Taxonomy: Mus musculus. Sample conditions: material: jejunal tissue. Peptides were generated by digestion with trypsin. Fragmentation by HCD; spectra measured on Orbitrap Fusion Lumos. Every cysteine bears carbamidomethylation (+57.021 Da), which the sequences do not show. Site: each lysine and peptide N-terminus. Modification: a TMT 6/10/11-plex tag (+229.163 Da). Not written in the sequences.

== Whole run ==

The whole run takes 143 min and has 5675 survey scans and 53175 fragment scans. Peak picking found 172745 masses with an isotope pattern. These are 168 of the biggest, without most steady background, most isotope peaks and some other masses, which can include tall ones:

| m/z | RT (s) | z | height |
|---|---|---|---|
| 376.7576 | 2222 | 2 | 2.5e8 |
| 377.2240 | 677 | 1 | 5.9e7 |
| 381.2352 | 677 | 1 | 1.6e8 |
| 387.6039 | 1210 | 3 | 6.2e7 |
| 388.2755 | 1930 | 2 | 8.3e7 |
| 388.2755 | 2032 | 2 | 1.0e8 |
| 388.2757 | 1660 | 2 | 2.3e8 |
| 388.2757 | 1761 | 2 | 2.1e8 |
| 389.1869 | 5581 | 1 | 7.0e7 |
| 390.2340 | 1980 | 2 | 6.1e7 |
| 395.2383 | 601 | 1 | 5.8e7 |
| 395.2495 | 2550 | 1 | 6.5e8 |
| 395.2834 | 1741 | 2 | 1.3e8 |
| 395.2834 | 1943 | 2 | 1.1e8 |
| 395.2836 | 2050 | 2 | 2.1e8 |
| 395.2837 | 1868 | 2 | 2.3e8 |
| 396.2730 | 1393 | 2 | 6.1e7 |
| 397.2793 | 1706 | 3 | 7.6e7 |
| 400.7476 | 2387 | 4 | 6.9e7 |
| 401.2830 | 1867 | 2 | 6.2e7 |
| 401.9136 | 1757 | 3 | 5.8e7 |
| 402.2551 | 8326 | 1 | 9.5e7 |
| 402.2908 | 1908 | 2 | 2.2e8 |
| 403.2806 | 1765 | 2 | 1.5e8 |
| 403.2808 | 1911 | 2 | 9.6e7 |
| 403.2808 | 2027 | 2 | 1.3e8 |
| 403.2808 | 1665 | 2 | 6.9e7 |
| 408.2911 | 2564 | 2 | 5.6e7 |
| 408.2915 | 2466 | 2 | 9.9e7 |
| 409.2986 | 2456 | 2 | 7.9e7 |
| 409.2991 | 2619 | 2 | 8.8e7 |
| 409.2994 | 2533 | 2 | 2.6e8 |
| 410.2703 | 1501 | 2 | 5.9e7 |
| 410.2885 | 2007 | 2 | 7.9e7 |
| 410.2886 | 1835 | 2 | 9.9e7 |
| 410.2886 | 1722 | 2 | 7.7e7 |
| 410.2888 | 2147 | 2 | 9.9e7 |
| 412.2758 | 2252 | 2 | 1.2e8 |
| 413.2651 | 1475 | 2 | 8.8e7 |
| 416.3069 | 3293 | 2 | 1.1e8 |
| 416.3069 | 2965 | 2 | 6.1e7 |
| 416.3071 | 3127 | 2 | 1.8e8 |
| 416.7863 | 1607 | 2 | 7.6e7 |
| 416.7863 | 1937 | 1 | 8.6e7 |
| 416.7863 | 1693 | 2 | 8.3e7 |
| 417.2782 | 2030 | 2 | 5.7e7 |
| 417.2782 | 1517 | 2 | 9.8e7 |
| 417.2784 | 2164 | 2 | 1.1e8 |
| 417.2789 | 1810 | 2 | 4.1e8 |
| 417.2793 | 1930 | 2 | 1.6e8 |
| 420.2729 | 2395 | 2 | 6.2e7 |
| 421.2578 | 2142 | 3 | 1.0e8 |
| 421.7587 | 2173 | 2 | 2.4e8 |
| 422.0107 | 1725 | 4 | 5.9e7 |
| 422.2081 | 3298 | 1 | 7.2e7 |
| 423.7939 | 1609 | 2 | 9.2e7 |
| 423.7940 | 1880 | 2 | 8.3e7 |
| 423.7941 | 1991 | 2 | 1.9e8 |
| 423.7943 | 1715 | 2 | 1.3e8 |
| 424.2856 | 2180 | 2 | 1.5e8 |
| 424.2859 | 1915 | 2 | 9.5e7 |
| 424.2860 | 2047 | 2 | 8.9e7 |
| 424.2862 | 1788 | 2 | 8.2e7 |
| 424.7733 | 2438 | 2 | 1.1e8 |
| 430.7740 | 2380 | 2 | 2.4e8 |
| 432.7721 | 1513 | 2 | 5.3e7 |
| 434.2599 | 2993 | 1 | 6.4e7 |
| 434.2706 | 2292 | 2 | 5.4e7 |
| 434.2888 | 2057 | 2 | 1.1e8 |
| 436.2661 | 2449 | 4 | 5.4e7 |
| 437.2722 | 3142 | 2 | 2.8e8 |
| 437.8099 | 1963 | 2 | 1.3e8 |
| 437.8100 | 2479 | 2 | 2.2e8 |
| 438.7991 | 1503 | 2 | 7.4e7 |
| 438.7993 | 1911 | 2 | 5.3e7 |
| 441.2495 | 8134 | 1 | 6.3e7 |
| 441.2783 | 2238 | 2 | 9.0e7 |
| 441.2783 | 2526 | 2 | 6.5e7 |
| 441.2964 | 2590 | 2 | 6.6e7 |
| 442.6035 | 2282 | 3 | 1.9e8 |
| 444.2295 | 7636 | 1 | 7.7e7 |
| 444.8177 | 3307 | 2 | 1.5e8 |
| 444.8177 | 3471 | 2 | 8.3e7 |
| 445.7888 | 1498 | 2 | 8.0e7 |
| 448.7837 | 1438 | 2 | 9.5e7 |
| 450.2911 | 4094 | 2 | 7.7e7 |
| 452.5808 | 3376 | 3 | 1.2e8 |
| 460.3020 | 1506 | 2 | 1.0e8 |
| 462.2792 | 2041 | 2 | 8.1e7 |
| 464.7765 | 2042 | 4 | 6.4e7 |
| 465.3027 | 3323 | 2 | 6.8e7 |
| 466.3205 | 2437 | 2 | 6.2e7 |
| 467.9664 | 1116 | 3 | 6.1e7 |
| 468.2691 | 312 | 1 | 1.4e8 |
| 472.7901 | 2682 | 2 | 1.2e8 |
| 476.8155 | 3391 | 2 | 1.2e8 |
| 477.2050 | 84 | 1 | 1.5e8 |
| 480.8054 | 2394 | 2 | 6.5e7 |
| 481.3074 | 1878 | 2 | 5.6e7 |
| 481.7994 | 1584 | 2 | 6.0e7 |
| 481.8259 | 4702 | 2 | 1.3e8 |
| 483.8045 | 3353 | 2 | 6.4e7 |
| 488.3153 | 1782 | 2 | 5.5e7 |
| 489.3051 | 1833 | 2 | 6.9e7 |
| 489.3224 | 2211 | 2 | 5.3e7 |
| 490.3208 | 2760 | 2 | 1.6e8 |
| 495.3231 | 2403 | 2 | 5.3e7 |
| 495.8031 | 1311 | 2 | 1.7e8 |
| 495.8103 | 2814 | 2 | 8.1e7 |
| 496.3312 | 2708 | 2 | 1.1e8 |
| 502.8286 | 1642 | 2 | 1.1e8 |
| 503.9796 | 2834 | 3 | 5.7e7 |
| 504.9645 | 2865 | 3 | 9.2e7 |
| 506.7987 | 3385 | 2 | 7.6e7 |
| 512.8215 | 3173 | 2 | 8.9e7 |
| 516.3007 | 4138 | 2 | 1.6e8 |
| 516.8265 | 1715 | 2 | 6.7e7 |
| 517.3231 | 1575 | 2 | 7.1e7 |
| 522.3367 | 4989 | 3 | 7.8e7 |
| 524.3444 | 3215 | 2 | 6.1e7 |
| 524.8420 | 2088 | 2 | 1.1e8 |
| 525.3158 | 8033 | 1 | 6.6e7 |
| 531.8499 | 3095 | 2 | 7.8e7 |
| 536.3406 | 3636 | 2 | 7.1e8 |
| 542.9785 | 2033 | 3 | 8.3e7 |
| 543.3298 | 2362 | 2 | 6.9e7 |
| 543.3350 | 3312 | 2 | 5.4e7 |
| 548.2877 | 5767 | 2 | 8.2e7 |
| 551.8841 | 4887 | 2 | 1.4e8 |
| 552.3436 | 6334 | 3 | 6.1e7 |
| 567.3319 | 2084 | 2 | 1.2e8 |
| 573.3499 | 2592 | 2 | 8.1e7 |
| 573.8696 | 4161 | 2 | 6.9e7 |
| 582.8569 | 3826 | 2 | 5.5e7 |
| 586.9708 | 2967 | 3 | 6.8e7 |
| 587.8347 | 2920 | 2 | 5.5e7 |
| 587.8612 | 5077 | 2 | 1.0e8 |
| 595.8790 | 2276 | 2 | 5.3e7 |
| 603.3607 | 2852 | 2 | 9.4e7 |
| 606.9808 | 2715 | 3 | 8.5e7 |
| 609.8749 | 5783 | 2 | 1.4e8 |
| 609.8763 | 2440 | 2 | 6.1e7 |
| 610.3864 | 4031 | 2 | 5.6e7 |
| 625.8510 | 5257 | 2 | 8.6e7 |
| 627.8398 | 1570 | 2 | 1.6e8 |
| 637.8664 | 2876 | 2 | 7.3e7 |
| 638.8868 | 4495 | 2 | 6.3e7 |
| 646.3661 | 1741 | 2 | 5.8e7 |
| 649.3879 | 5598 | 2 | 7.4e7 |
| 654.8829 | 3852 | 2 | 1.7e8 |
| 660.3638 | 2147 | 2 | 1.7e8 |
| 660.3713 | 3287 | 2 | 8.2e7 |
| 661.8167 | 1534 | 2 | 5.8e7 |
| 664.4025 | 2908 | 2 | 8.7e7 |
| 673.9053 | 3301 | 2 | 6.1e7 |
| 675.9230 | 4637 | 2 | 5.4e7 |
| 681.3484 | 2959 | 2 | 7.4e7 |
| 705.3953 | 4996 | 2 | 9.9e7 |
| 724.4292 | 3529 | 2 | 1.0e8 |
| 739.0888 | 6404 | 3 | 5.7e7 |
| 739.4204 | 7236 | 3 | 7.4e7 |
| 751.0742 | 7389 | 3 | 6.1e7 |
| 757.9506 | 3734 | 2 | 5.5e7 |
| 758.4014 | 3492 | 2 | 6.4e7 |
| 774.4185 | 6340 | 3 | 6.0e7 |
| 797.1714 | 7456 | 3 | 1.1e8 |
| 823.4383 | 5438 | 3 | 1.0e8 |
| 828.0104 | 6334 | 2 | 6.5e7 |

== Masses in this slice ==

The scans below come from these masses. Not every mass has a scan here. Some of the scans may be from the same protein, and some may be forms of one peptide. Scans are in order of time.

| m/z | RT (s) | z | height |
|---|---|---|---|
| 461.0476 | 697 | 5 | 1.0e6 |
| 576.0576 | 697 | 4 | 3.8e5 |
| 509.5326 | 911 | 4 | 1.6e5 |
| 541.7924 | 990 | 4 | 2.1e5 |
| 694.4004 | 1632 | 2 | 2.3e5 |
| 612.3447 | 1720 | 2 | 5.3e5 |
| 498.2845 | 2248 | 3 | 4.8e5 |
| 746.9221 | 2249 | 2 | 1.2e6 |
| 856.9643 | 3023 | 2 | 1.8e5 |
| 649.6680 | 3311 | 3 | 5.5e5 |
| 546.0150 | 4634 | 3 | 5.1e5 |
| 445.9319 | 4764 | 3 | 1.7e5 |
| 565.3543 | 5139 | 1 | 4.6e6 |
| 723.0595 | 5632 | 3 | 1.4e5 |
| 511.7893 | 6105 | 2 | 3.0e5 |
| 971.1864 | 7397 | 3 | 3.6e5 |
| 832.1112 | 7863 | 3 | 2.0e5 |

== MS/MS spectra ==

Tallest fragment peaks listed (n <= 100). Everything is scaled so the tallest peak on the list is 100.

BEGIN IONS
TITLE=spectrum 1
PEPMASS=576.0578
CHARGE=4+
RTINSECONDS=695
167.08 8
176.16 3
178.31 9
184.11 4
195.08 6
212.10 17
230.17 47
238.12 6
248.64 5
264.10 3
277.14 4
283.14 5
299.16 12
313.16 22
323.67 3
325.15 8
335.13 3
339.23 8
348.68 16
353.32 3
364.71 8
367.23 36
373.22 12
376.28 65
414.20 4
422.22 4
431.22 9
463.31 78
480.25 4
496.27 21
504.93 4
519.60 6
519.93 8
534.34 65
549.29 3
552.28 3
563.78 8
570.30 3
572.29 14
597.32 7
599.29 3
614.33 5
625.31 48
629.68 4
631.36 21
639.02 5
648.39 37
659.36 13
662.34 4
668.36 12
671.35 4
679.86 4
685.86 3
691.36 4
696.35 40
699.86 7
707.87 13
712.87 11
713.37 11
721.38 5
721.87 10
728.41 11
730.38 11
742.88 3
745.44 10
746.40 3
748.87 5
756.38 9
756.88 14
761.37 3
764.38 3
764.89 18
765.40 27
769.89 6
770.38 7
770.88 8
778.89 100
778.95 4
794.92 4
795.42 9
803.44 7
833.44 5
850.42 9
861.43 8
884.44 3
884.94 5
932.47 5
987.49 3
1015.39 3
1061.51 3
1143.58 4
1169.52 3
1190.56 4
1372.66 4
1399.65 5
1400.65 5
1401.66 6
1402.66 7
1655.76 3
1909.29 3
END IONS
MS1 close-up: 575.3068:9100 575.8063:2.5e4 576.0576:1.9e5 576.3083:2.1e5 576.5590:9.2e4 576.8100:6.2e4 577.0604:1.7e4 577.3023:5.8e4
Suggested sequence: HEEAPGHRPTTNPNASK
Match confidence: almost certain, 99%
Fragment annotation: 184.11 = int NP-CO; 212.10 = int NP; 230.17 = intact tag; 248.64 = b2++; 283.14 = int PNA; 313.16 = b3++; 339.23 = a1+; 348.68 = b4++; 364.71 = y5-NH3++; 367.23 = b1+; 373.22 = y5++; 376.28 = y1+; 414.20 = int PTTN; 463.31 = y2+; 496.27 = b2+; 519.60 = b12+++; 519.93 = b12+++ iso1; 534.34 = y3+; 563.78 = b8-NH3++; 572.29 = b8++; 597.32 = a3+; 625.31 = b3+; 631.36 = y4-NH3+; 648.39 = y4+; 662.34 = b10-H2O++; 668.36 = a4+; 671.35 = b10++; 696.35 = b4+; 712.87 = b11-H2O++; 713.37 = b11-H2O++ iso1; 721.87 = b11++; 728.41 = y5-NH3+; 745.44 = y5+; 746.40 = y12-NH3++; 769.89 = b12-H2O++; 770.38 = b12-NH3++; 770.88 = b12-NH3++ iso1; 778.89 = b12++; 794.92 = y13-NH3++; 803.44 = y13++; 850.42 = b6+; 884.44 = b14++; 884.94 = b14++ iso1; 987.49 = b7+; 1143.58 = b8+

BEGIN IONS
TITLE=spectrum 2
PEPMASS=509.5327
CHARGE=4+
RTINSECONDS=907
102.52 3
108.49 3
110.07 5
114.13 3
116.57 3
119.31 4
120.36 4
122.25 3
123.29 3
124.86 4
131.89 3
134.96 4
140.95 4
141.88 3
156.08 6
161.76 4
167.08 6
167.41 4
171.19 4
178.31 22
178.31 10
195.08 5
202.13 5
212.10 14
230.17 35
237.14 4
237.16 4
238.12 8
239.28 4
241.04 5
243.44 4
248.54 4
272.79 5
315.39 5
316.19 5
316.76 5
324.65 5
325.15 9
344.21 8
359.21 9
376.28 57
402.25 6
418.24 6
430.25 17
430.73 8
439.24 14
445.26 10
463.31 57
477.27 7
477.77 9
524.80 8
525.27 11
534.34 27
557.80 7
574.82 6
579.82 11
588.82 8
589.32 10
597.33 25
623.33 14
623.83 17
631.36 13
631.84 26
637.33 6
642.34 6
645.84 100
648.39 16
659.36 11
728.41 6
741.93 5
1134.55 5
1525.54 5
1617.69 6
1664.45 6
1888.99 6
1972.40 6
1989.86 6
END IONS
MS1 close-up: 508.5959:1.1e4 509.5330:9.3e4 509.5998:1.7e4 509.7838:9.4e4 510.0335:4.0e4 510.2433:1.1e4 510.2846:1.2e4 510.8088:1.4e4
Compared with scan 1, this peptide measures about 266.10 Da lighter. Shared peaks include scan 1's y1+, y2+, y3+ and y4+. Moved by the same mass, divided by the ion's charge: that scan's b3+ to 359.21 (b1+ here), b4+ to 430.25 (b2+ here), b8++ to 439.24 (b6++ here), b11++ to 588.82 (b9++ here), b12++ to 645.84 (b10++ here).
Suggested sequence: EAPGHRPTTNPNASK
Match confidence: almost certain, 99%
Fragment annotation: 110.07 = imm. H; 212.10 = int NP; 230.17 = intact tag; 316.19 = y4-NH3++; 359.21 = b1+; 376.28 = y1+; 402.25 = a2+; 430.25 = b2+; 430.73 = b6-NH3++; 439.24 = b6++; 463.31 = y2+; 534.34 = y3+; 579.82 = y9++; 588.82 = b9++; 589.32 = b9++ iso1; 631.36 = y4-NH3+; 637.33 = b10-NH3++; 645.84 = b10++; 648.39 = y4+; 728.41 = y5-NH3+

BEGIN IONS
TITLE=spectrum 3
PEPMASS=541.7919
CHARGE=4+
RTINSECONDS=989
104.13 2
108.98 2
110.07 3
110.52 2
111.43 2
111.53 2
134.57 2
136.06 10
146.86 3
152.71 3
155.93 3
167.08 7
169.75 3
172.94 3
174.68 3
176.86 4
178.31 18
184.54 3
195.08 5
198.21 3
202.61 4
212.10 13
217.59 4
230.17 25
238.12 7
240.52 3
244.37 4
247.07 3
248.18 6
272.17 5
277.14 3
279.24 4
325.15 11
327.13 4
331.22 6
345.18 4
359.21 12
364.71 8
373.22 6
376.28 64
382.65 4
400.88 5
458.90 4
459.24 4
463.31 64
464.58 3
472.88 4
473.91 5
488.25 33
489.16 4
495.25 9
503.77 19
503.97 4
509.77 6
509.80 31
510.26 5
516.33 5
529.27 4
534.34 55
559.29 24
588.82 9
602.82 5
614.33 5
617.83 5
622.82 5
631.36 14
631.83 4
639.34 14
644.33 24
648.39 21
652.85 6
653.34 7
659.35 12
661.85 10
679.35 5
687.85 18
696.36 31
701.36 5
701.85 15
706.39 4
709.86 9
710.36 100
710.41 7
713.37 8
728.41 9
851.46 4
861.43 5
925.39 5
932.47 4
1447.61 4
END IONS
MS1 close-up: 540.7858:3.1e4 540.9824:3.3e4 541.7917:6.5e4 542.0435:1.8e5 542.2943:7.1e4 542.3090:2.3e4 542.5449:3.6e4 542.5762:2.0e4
Compared with scan 2, the neutral mass is about 129.04 Da heavier. Recurring here: scan 2's b1+, y1+, y2+, y3+ and y4+. Moved by the same mass, divided by the ion's charge: scan 2's b2+ to 559.29 (b3+ here), b6++ to 503.77 (b7++ here), b9++ to 653.34 (b10++ here), b10++ to 710.36 (b11++ here).
Suggested sequence: EEAPGHRPTTNPNASK
Match confidence: almost certain, 99%
Fragment annotation: 110.07 = imm. H; 212.10 = int NP; 230.17 = intact tag; 331.22 = a1+; 359.21 = b1+; 364.71 = y5-NH3++; 373.22 = y5++; 376.28 = y1+; 463.31 = y2+; 473.91 = b11+++; 488.25 = b2+; 495.25 = b7-NH3++; 503.77 = b7++; 516.33 = y3-H2O+; 534.34 = y3+; 559.29 = b3+; 602.82 = b9++; 631.36 = y4-NH3+; 644.33 = b10-H2O++; 648.39 = y4+; 653.34 = b10++; 701.36 = b11-H2O++; 701.85 = b11-NH3++; 710.36 = b11++; 713.37 = b5+; 728.41 = y5-NH3+

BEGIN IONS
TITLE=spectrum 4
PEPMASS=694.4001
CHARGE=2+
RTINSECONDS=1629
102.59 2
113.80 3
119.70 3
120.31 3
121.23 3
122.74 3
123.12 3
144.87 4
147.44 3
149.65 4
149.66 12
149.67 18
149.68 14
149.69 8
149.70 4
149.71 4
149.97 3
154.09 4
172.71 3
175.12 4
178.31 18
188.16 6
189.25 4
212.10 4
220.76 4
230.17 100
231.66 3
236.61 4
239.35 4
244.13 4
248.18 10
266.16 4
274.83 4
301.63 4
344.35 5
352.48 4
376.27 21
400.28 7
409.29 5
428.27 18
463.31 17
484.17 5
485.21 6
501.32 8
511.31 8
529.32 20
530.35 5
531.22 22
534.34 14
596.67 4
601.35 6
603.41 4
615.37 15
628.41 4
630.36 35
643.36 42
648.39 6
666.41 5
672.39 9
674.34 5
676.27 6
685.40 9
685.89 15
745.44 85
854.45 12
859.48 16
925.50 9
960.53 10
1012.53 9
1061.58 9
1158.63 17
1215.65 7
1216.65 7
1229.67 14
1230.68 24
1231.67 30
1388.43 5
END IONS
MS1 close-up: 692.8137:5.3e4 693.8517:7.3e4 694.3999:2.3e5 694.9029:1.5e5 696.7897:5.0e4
Compared with scan 2, this peptide measures about 647.32 Da lighter. The peaks in common include that scan's y1+, y2+, y3+ and y4+.
Suggested sequence: PTTNPNASK
Match confidence: almost certain, 99%
Fragment annotation: 212.10 = int NP; 230.17 = intact tag; 376.27 = y1+; 400.28 = a2+; 428.27 = b2+; 463.31 = y2+; 501.32 = a3+; 511.31 = b3-H2O+; 529.32 = b3+; 534.34 = y3+; 615.37 = a4+; 643.36 = b4+; 648.39 = y4+; 685.40 = precursor-H2O++; 685.89 = precursor-NH3++; 745.44 = y5+; 854.45 = b6+; 859.48 = y6+; 925.50 = b7+; 960.53 = y7+; 1012.53 = b8+; 1061.58 = y8+

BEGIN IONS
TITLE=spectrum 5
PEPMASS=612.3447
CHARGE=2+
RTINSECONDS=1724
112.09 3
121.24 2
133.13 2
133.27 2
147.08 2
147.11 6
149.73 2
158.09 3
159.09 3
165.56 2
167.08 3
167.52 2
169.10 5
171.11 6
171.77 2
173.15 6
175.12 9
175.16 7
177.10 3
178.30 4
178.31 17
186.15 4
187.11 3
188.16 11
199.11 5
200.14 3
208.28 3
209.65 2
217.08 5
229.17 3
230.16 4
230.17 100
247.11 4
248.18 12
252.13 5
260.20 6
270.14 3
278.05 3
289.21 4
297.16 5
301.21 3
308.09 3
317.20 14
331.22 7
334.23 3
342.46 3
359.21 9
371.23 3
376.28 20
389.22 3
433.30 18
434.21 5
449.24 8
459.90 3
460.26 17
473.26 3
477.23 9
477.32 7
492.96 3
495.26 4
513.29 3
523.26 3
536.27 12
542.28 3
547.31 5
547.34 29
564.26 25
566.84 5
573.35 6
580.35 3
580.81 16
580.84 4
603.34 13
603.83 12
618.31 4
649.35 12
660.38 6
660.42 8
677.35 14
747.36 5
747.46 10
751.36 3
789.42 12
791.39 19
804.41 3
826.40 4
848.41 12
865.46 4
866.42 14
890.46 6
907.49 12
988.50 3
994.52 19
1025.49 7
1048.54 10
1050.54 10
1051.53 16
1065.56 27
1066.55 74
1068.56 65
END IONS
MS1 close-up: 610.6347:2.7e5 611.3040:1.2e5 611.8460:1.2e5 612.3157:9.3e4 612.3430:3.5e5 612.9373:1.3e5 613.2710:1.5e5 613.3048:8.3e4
Suggested sequence: SCSINGK
Match confidence: almost certain, 99%
Fragment annotation: 230.17 = intact tag; 289.21 = a1+; 317.20 = b1+; 376.28 = y1+; 433.30 = y2+; 449.24 = a2+; 477.23 = b2+; 536.27 = a3+; 547.34 = y3+; 564.26 = b3+; 603.34 = precursor-H2O++; 603.83 = precursor-NH3++; 649.35 = a4+; 660.42 = y4+; 677.35 = b4+; 747.46 = y5+; 791.39 = b5+; 848.41 = b6+; 890.46 = y6-NH3+; 907.49 = y6+

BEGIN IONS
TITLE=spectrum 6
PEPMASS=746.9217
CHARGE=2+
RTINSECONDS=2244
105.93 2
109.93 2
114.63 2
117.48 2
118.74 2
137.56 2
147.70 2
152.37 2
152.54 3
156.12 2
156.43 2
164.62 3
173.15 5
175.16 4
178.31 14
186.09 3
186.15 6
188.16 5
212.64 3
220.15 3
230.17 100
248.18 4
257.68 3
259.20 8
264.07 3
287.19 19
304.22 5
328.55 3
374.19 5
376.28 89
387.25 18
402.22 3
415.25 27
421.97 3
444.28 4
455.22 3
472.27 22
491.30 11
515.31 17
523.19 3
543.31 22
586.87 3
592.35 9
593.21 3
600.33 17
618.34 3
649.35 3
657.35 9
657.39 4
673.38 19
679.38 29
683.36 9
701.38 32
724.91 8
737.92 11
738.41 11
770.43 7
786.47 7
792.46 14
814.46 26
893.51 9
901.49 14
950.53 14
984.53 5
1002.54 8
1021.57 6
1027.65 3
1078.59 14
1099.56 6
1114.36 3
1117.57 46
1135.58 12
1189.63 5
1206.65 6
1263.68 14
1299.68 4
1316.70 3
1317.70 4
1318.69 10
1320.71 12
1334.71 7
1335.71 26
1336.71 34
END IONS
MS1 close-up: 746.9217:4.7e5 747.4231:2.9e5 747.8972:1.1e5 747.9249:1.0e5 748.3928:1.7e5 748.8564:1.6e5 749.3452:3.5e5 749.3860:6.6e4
Suggested sequence: GQGAGTLSTDK
Match confidence: almost certain, 99%
Fragment annotation: 186.09 = int QG; 230.17 = intact tag; 259.20 = a1+; 287.19 = b1+; 376.28 = y1+; 387.25 = a2+; 415.25 = b2+; 444.28 = a3+; 472.27 = b3+; 491.30 = y2+; 515.31 = a4+; 543.31 = b4+; 592.35 = y3+; 600.33 = b5+; 673.38 = a6+; 679.38 = y4+; 683.36 = b6-H2O+; 701.38 = b6+; 737.92 = precursor-H2O++; 738.41 = precursor-NH3++; 786.47 = a7+; 792.46 = y5+; 814.46 = b7+; 893.51 = y6+; 901.49 = b8+; 950.53 = y7+; 984.53 = b9-H2O+; 1002.54 = b9+; 1021.57 = y8+; 1078.59 = y9+; 1099.56 = b10-H2O+; 1117.57 = b10+; 1189.63 = y10-NH3+; 1206.65 = y10+

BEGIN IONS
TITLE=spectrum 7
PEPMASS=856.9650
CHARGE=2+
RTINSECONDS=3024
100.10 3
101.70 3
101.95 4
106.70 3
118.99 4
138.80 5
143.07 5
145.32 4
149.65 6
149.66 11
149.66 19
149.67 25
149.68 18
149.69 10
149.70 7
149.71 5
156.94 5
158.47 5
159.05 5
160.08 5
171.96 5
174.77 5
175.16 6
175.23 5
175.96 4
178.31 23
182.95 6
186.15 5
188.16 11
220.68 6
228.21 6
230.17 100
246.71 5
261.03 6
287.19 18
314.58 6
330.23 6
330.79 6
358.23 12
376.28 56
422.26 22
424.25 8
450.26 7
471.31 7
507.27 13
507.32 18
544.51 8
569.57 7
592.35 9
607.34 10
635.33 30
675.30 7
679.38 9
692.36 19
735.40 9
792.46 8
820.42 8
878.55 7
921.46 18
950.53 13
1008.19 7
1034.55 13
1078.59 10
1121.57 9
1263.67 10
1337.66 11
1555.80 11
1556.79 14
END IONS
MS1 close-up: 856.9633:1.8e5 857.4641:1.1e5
Against scan 6, this peptide measures about 220.09 Da heavier. Shared peaks include scan 6's b1+, y1+, y3+, y4+, y5+, y7+ and y9+. Moved by the same mass: that scan's b2+ to 635.33 (b4+ here), b3+ to 692.36 (b5+ here), b5+ to 820.42 (b7+ here), b6+ to 921.46 (b8+ here), b7+ to 1034.55 (b9+ here).
Suggested sequence: GYGQGAGTLSTDK
Match confidence: almost certain, 99%
Fragment annotation: 230.17 = intact tag; 287.19 = b1+; 376.28 = y1+; 422.26 = a2+; 450.26 = b2+; 507.27 = b3+; 592.35 = y3+; 607.34 = a4+; 635.33 = b4+; 679.38 = y4+; 692.36 = b5+; 792.46 = y5+; 820.42 = b7+; 921.46 = b8+; 950.53 = y7+; 1034.55 = b9+; 1078.59 = y9+; 1121.57 = b10+; 1263.67 = y11+; 1337.66 = b12+

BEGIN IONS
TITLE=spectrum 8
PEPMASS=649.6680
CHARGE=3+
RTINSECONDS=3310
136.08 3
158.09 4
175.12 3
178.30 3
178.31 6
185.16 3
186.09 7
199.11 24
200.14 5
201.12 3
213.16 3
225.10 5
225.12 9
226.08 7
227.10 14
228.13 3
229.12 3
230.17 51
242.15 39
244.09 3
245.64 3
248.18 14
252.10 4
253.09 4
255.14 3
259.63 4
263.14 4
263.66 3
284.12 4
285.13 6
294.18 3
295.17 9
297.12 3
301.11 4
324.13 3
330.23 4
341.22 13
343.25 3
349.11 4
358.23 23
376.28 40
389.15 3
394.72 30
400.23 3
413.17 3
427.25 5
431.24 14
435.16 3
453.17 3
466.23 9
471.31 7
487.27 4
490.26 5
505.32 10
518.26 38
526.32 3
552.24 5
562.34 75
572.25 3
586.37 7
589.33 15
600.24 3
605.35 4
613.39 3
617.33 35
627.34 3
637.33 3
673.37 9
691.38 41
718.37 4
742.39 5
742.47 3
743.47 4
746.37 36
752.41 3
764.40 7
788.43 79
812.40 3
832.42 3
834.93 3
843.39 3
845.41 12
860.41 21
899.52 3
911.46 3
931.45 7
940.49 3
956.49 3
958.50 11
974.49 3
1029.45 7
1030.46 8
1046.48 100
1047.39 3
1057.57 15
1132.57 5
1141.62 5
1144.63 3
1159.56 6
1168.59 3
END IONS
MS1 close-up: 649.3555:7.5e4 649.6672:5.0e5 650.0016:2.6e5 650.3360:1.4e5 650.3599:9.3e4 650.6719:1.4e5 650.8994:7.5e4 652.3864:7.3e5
Suggested sequence: QCVENADLPEGEK
Match confidence: almost certain, 99%
Fragment annotation: 158.09 = int NA-CO; 186.09 = int NA; 199.11 = int PE-CO; 201.12 = int VE-CO; 226.08 = int EN-H2O; 227.10 = int PE; 229.12 = int VE; 230.17 = intact tag; 244.09 = int EN; 284.12 = int PEG; 301.11 = int NAD; 330.23 = a1+; 358.23 = b1+; 376.28 = y1+; 389.15 = int CVE; 394.72 = y5++; 413.17 = int PEGE; 490.26 = a2+; 505.32 = y2+; 518.26 = b2+; 562.34 = y3+; 589.33 = a3+; 617.33 = b3+; 673.37 = y4-H2O+; 691.38 = y4+; 718.37 = a4+; 746.37 = b4+; 788.43 = y5+; 832.42 = a5+; 843.39 = b5-NH3+; 860.41 = b5+; 931.45 = b6+; 1029.45 = b7-NH3+; 1030.46 = b7-NH3+ iso1; 1046.48 = b7+; 1159.56 = b8+

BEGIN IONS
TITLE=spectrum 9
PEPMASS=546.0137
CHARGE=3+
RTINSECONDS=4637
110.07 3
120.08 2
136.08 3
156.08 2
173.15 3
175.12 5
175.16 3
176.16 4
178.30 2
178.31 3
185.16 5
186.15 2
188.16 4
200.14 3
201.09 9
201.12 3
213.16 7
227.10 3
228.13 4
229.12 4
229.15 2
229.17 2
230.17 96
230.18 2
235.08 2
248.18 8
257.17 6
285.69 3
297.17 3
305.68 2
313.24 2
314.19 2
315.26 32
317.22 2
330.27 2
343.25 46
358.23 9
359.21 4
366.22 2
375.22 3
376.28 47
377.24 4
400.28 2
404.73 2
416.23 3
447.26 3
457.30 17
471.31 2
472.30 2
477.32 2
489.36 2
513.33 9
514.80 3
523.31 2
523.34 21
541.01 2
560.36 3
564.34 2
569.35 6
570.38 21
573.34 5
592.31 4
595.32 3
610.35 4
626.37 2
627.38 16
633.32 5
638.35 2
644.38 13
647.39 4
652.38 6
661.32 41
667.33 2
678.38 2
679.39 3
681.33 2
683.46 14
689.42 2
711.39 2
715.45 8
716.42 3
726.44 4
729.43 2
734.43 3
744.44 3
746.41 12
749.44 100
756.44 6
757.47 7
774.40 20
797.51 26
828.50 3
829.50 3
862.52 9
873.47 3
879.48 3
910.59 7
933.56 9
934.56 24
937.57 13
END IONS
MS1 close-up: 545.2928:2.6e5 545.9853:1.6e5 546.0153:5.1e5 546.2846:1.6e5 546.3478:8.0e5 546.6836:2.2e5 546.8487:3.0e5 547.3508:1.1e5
Suggested sequence: QVIINLVNHK
Match confidence: almost certain, 99%
Fragment annotation: 110.07 = imm. H; 230.17 = intact tag; 257.17 = y2++; 305.68 = y3-NH3++; 314.19 = y3++; 358.23 = b1+; 376.28 = y1+; 457.30 = b2+; 513.33 = y2+; 570.38 = b3+; 610.35 = y3-NH3+; 627.38 = y3+; 683.46 = b4+; 726.44 = y4+; 797.51 = b5+; 910.59 = b6+

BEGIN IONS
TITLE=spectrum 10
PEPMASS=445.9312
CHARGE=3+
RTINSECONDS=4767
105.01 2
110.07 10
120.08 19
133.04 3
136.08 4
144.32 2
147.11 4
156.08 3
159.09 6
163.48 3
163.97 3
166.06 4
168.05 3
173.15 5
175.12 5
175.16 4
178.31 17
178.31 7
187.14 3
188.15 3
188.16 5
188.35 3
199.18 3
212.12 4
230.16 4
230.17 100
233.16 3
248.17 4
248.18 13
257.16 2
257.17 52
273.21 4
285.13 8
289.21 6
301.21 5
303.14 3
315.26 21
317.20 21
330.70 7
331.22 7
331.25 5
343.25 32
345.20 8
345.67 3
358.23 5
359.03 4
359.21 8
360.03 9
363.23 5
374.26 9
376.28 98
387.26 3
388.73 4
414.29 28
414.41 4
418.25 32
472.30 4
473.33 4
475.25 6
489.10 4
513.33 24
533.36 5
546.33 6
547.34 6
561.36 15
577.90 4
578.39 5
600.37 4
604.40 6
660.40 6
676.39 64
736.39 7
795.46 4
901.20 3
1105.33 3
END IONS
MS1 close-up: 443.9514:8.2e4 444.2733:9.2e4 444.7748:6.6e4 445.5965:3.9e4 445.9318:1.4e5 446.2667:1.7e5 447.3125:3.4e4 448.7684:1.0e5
Suggested sequence: IAFDFHK
Match confidence: almost certain, 98%
Fragment annotation: 110.07 = imm. H; 120.08 = imm. F; 230.17 = intact tag; 257.17 = y2++; 285.13 = int FH; 315.26 = a1+; 330.70 = y3++; 343.25 = b1+; 376.28 = y1+; 414.29 = b2+; 513.33 = y2+; 533.36 = a3+; 561.36 = b3+; 660.40 = y3+; 676.39 = b4+

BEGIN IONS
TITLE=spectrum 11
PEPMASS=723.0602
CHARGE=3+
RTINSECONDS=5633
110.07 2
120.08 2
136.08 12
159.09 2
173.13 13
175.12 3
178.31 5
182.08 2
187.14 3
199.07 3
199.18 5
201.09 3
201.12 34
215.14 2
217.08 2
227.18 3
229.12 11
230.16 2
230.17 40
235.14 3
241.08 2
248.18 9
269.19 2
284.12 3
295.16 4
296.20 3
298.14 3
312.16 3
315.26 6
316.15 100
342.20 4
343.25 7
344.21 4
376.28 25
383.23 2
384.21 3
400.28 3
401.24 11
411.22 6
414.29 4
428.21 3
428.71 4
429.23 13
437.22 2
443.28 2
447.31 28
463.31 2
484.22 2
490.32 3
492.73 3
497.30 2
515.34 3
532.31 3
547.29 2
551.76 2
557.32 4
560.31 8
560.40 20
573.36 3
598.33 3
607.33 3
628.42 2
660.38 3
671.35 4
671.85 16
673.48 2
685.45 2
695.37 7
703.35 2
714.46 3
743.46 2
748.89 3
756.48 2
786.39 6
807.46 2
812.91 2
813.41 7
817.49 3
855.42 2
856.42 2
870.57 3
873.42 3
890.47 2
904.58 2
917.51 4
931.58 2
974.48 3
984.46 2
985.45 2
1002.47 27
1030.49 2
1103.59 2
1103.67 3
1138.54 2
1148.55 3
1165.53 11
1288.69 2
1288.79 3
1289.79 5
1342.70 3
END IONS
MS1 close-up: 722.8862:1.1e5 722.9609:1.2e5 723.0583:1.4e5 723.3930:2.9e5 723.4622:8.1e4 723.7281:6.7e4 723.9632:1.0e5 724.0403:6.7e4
Suggested sequence: NVNDNSEYVETIIAK
Match confidence: almost certain, 99%
Fragment annotation: 136.08 = imm. Y; 230.17 = intact tag; 344.21 = b1+; 376.28 = y1+; 443.28 = b2+; 447.31 = y2+; 557.32 = b3+; 560.40 = y3+; 673.48 = y4+; 786.39 = b5+; 855.42 = b6-H2O+; 856.42 = b6-H2O+ iso1; 873.42 = b6+; 974.48 = a7+; 984.46 = b7-H2O+; 985.45 = b7-NH3+; 1002.47 = b7+; 1165.53 = b8+

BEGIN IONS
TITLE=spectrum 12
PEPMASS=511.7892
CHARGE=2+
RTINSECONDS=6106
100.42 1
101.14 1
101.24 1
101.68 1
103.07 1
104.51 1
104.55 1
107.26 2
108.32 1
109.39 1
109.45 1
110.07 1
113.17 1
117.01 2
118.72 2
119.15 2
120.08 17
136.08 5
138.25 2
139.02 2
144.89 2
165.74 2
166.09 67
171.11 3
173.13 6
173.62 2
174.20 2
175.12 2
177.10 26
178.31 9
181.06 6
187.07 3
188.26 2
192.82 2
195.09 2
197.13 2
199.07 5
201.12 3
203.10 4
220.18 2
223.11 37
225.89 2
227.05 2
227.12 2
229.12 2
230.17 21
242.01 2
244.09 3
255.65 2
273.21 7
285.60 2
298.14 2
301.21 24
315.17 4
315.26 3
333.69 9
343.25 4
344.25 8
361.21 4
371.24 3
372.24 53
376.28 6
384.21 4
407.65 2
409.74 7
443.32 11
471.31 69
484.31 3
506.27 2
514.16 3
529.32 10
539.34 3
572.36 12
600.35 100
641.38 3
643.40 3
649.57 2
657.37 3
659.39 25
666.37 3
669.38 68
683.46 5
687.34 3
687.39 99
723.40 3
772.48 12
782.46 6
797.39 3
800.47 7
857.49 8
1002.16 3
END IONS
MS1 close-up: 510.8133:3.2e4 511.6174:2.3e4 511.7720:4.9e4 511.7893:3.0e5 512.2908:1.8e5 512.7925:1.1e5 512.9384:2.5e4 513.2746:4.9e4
Suggested sequence: AAVESLGF
Match confidence: almost certain, 99%
Fragment annotation: 120.08 = imm. F; 166.09 = y1+; 171.11 = int AV; 173.13 = int SL-CO; 201.12 = int SL; 223.11 = y2+; 229.12 = int VE; 230.17 = intact tag; 273.21 = a1+; 301.21 = b1+; 344.25 = a2+; 372.24 = b2+; 443.32 = a3+; 471.31 = b3+; 572.36 = a4+; 600.35 = b4+; 659.39 = a5+; 669.38 = b5-H2O+; 687.39 = b5+; 772.48 = a6+; 782.46 = b6-H2O+; 800.47 = b6+; 857.49 = b7+

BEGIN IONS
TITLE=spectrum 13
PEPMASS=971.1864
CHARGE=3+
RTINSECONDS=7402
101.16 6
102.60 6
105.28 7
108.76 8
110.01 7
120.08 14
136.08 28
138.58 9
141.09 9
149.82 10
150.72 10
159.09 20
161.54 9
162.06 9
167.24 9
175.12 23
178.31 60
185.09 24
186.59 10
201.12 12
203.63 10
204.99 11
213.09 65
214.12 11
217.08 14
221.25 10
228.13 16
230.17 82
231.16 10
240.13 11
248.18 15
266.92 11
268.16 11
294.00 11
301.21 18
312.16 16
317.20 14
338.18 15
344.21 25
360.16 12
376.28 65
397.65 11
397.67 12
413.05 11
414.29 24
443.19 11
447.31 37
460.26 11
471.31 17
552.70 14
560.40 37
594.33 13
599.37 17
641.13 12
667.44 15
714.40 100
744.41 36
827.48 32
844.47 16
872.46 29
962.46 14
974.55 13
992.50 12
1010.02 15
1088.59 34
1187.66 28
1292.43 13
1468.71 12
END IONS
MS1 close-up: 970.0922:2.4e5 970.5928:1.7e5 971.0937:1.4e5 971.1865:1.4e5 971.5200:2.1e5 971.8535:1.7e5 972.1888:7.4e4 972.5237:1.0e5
Relative to scan 11, the neutral mass is about 744.38 Da heavier. Recurring here: that scan's y1+, y2+ and y3+. Shifted by that mass: that scan's b1+ to 1088.59 (b9+ here), b2+ to 1187.66 (b10+ here).
Suggested sequence: ALGAGDLFNVNDNSEYVETIIAK
Match confidence: almost certain, 99%
Fragment annotation: 120.08 = imm. F; 136.08 = imm. Y; 230.17 = intact tag; 301.21 = b1+; 376.28 = y1+; 414.29 = b2+; 443.19 = int NVND; 447.31 = y2+; 471.31 = b3+; 560.40 = y3+; 599.37 = b5+; 714.40 = b6+; 827.48 = b7+; 974.55 = b8+; 1088.59 = b9+; 1187.66 = b10+

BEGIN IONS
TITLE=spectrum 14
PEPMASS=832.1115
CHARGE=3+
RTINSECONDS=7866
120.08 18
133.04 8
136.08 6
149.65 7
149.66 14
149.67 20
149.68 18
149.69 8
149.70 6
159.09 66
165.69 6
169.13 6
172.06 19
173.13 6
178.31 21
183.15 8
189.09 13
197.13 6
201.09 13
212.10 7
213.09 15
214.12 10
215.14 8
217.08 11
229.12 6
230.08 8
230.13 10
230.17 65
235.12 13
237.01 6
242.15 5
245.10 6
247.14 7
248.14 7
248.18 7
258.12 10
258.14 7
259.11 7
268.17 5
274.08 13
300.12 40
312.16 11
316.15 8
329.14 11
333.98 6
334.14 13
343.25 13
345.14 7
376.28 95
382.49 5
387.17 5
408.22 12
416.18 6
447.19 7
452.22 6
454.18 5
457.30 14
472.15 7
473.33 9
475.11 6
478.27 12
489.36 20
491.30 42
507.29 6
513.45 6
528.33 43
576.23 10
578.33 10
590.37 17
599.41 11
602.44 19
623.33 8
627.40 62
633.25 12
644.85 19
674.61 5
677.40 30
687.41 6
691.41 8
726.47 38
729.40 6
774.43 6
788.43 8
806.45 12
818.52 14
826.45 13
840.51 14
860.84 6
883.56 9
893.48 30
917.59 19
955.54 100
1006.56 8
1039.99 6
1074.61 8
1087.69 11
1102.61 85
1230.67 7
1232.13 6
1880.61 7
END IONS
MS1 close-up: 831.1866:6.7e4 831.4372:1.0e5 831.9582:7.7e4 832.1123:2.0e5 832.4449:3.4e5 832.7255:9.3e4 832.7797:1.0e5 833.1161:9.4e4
Suggested sequence: LNAVVNDFWAEISESVDK
Match confidence: almost certain, 99%
Fragment annotation: 120.08 = imm. F; 159.09 = imm. W; 189.09 = int SE-CO; 201.09 = int AE; 214.12 = int VN; 217.08 = int SE; 230.08 = int ND; 230.13 = int WA-CO; 230.17 = intact tag; 258.12 = int WA; 316.15 = int ESV; 329.14 = int VND; 343.25 = b1+; 376.28 = y1+; 387.17 = int WAE; 457.30 = b2+; 491.30 = y2+; 528.33 = b3+; 590.37 = y3+; 599.41 = a4+; 627.40 = b4+; 677.40 = y4+; 726.47 = b5+; 788.43 = y5-H2O+; 806.45 = y5+; 840.51 = b6+; 893.48 = y6+; 955.54 = b7+; 1006.56 = y7+; 1074.61 = a8+; 1102.61 = b8+

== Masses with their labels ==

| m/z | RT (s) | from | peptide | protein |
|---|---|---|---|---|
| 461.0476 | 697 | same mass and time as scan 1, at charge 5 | HEEAPGHRPTTNPNASK | Csrp1 |
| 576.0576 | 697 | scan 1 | HEEAPGHRPTTNPNASK | Csrp1 |
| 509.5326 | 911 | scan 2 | EAPGHRPTTNPNASK | Csrp1 |
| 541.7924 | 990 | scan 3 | EEAPGHRPTTNPNASK | Csrp1 |
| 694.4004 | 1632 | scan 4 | PTTNPNASK | Csrp1 |
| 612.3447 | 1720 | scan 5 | SCSINGK | Sacm1l |
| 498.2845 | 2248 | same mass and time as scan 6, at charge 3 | GQGAGTLSTDK | Csrp1 |
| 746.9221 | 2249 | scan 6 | GQGAGTLSTDK | Csrp1 |
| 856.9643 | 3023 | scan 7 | GYGQGAGTLSTDK | Csrp1 |
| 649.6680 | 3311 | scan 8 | QCVENADLPEGEK | Psmd1 |
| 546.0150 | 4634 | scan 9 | QVIINLVNHK | Sacm1l |
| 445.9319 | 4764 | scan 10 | IAFDFHK | Sacm1l |
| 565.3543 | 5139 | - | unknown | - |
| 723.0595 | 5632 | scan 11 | NVNDNSEYVETIIAK | Psmd1 |
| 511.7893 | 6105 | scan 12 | AAVESLGF | Psmd1 |
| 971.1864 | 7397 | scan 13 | ALGAGDLFNVNDNSEYVETIIAK | Psmd1 |
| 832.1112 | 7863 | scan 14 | LNAVVNDFWAEISESVDK | Psmd1 |

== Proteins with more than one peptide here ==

- Scans 1, 2, 3, 4, 6 and 7: 6 peptides of Cysteine and glycine-rich protein 1 (Csrp1, P97315). These scans cover residues 72-84 and 92-108 of its 193 residues.
- Scans 5, 9 and 10: 3 peptides of Phosphatidylinositol-3-phosphatase SAC1 (Sacm1l, Q9EP69). These scans cover residues 198-204, 302-311 and 336-342 of its 587 residues.
- Scans 8, 11, 12, 13 and 14: 5 peptides of 26S proteasome non-ATPase regulatory subunit 1 (Psmd1, Q3TXS7). These scans cover residues 27-44, 81-103, 111-123 and 617-624 of its 953 residues.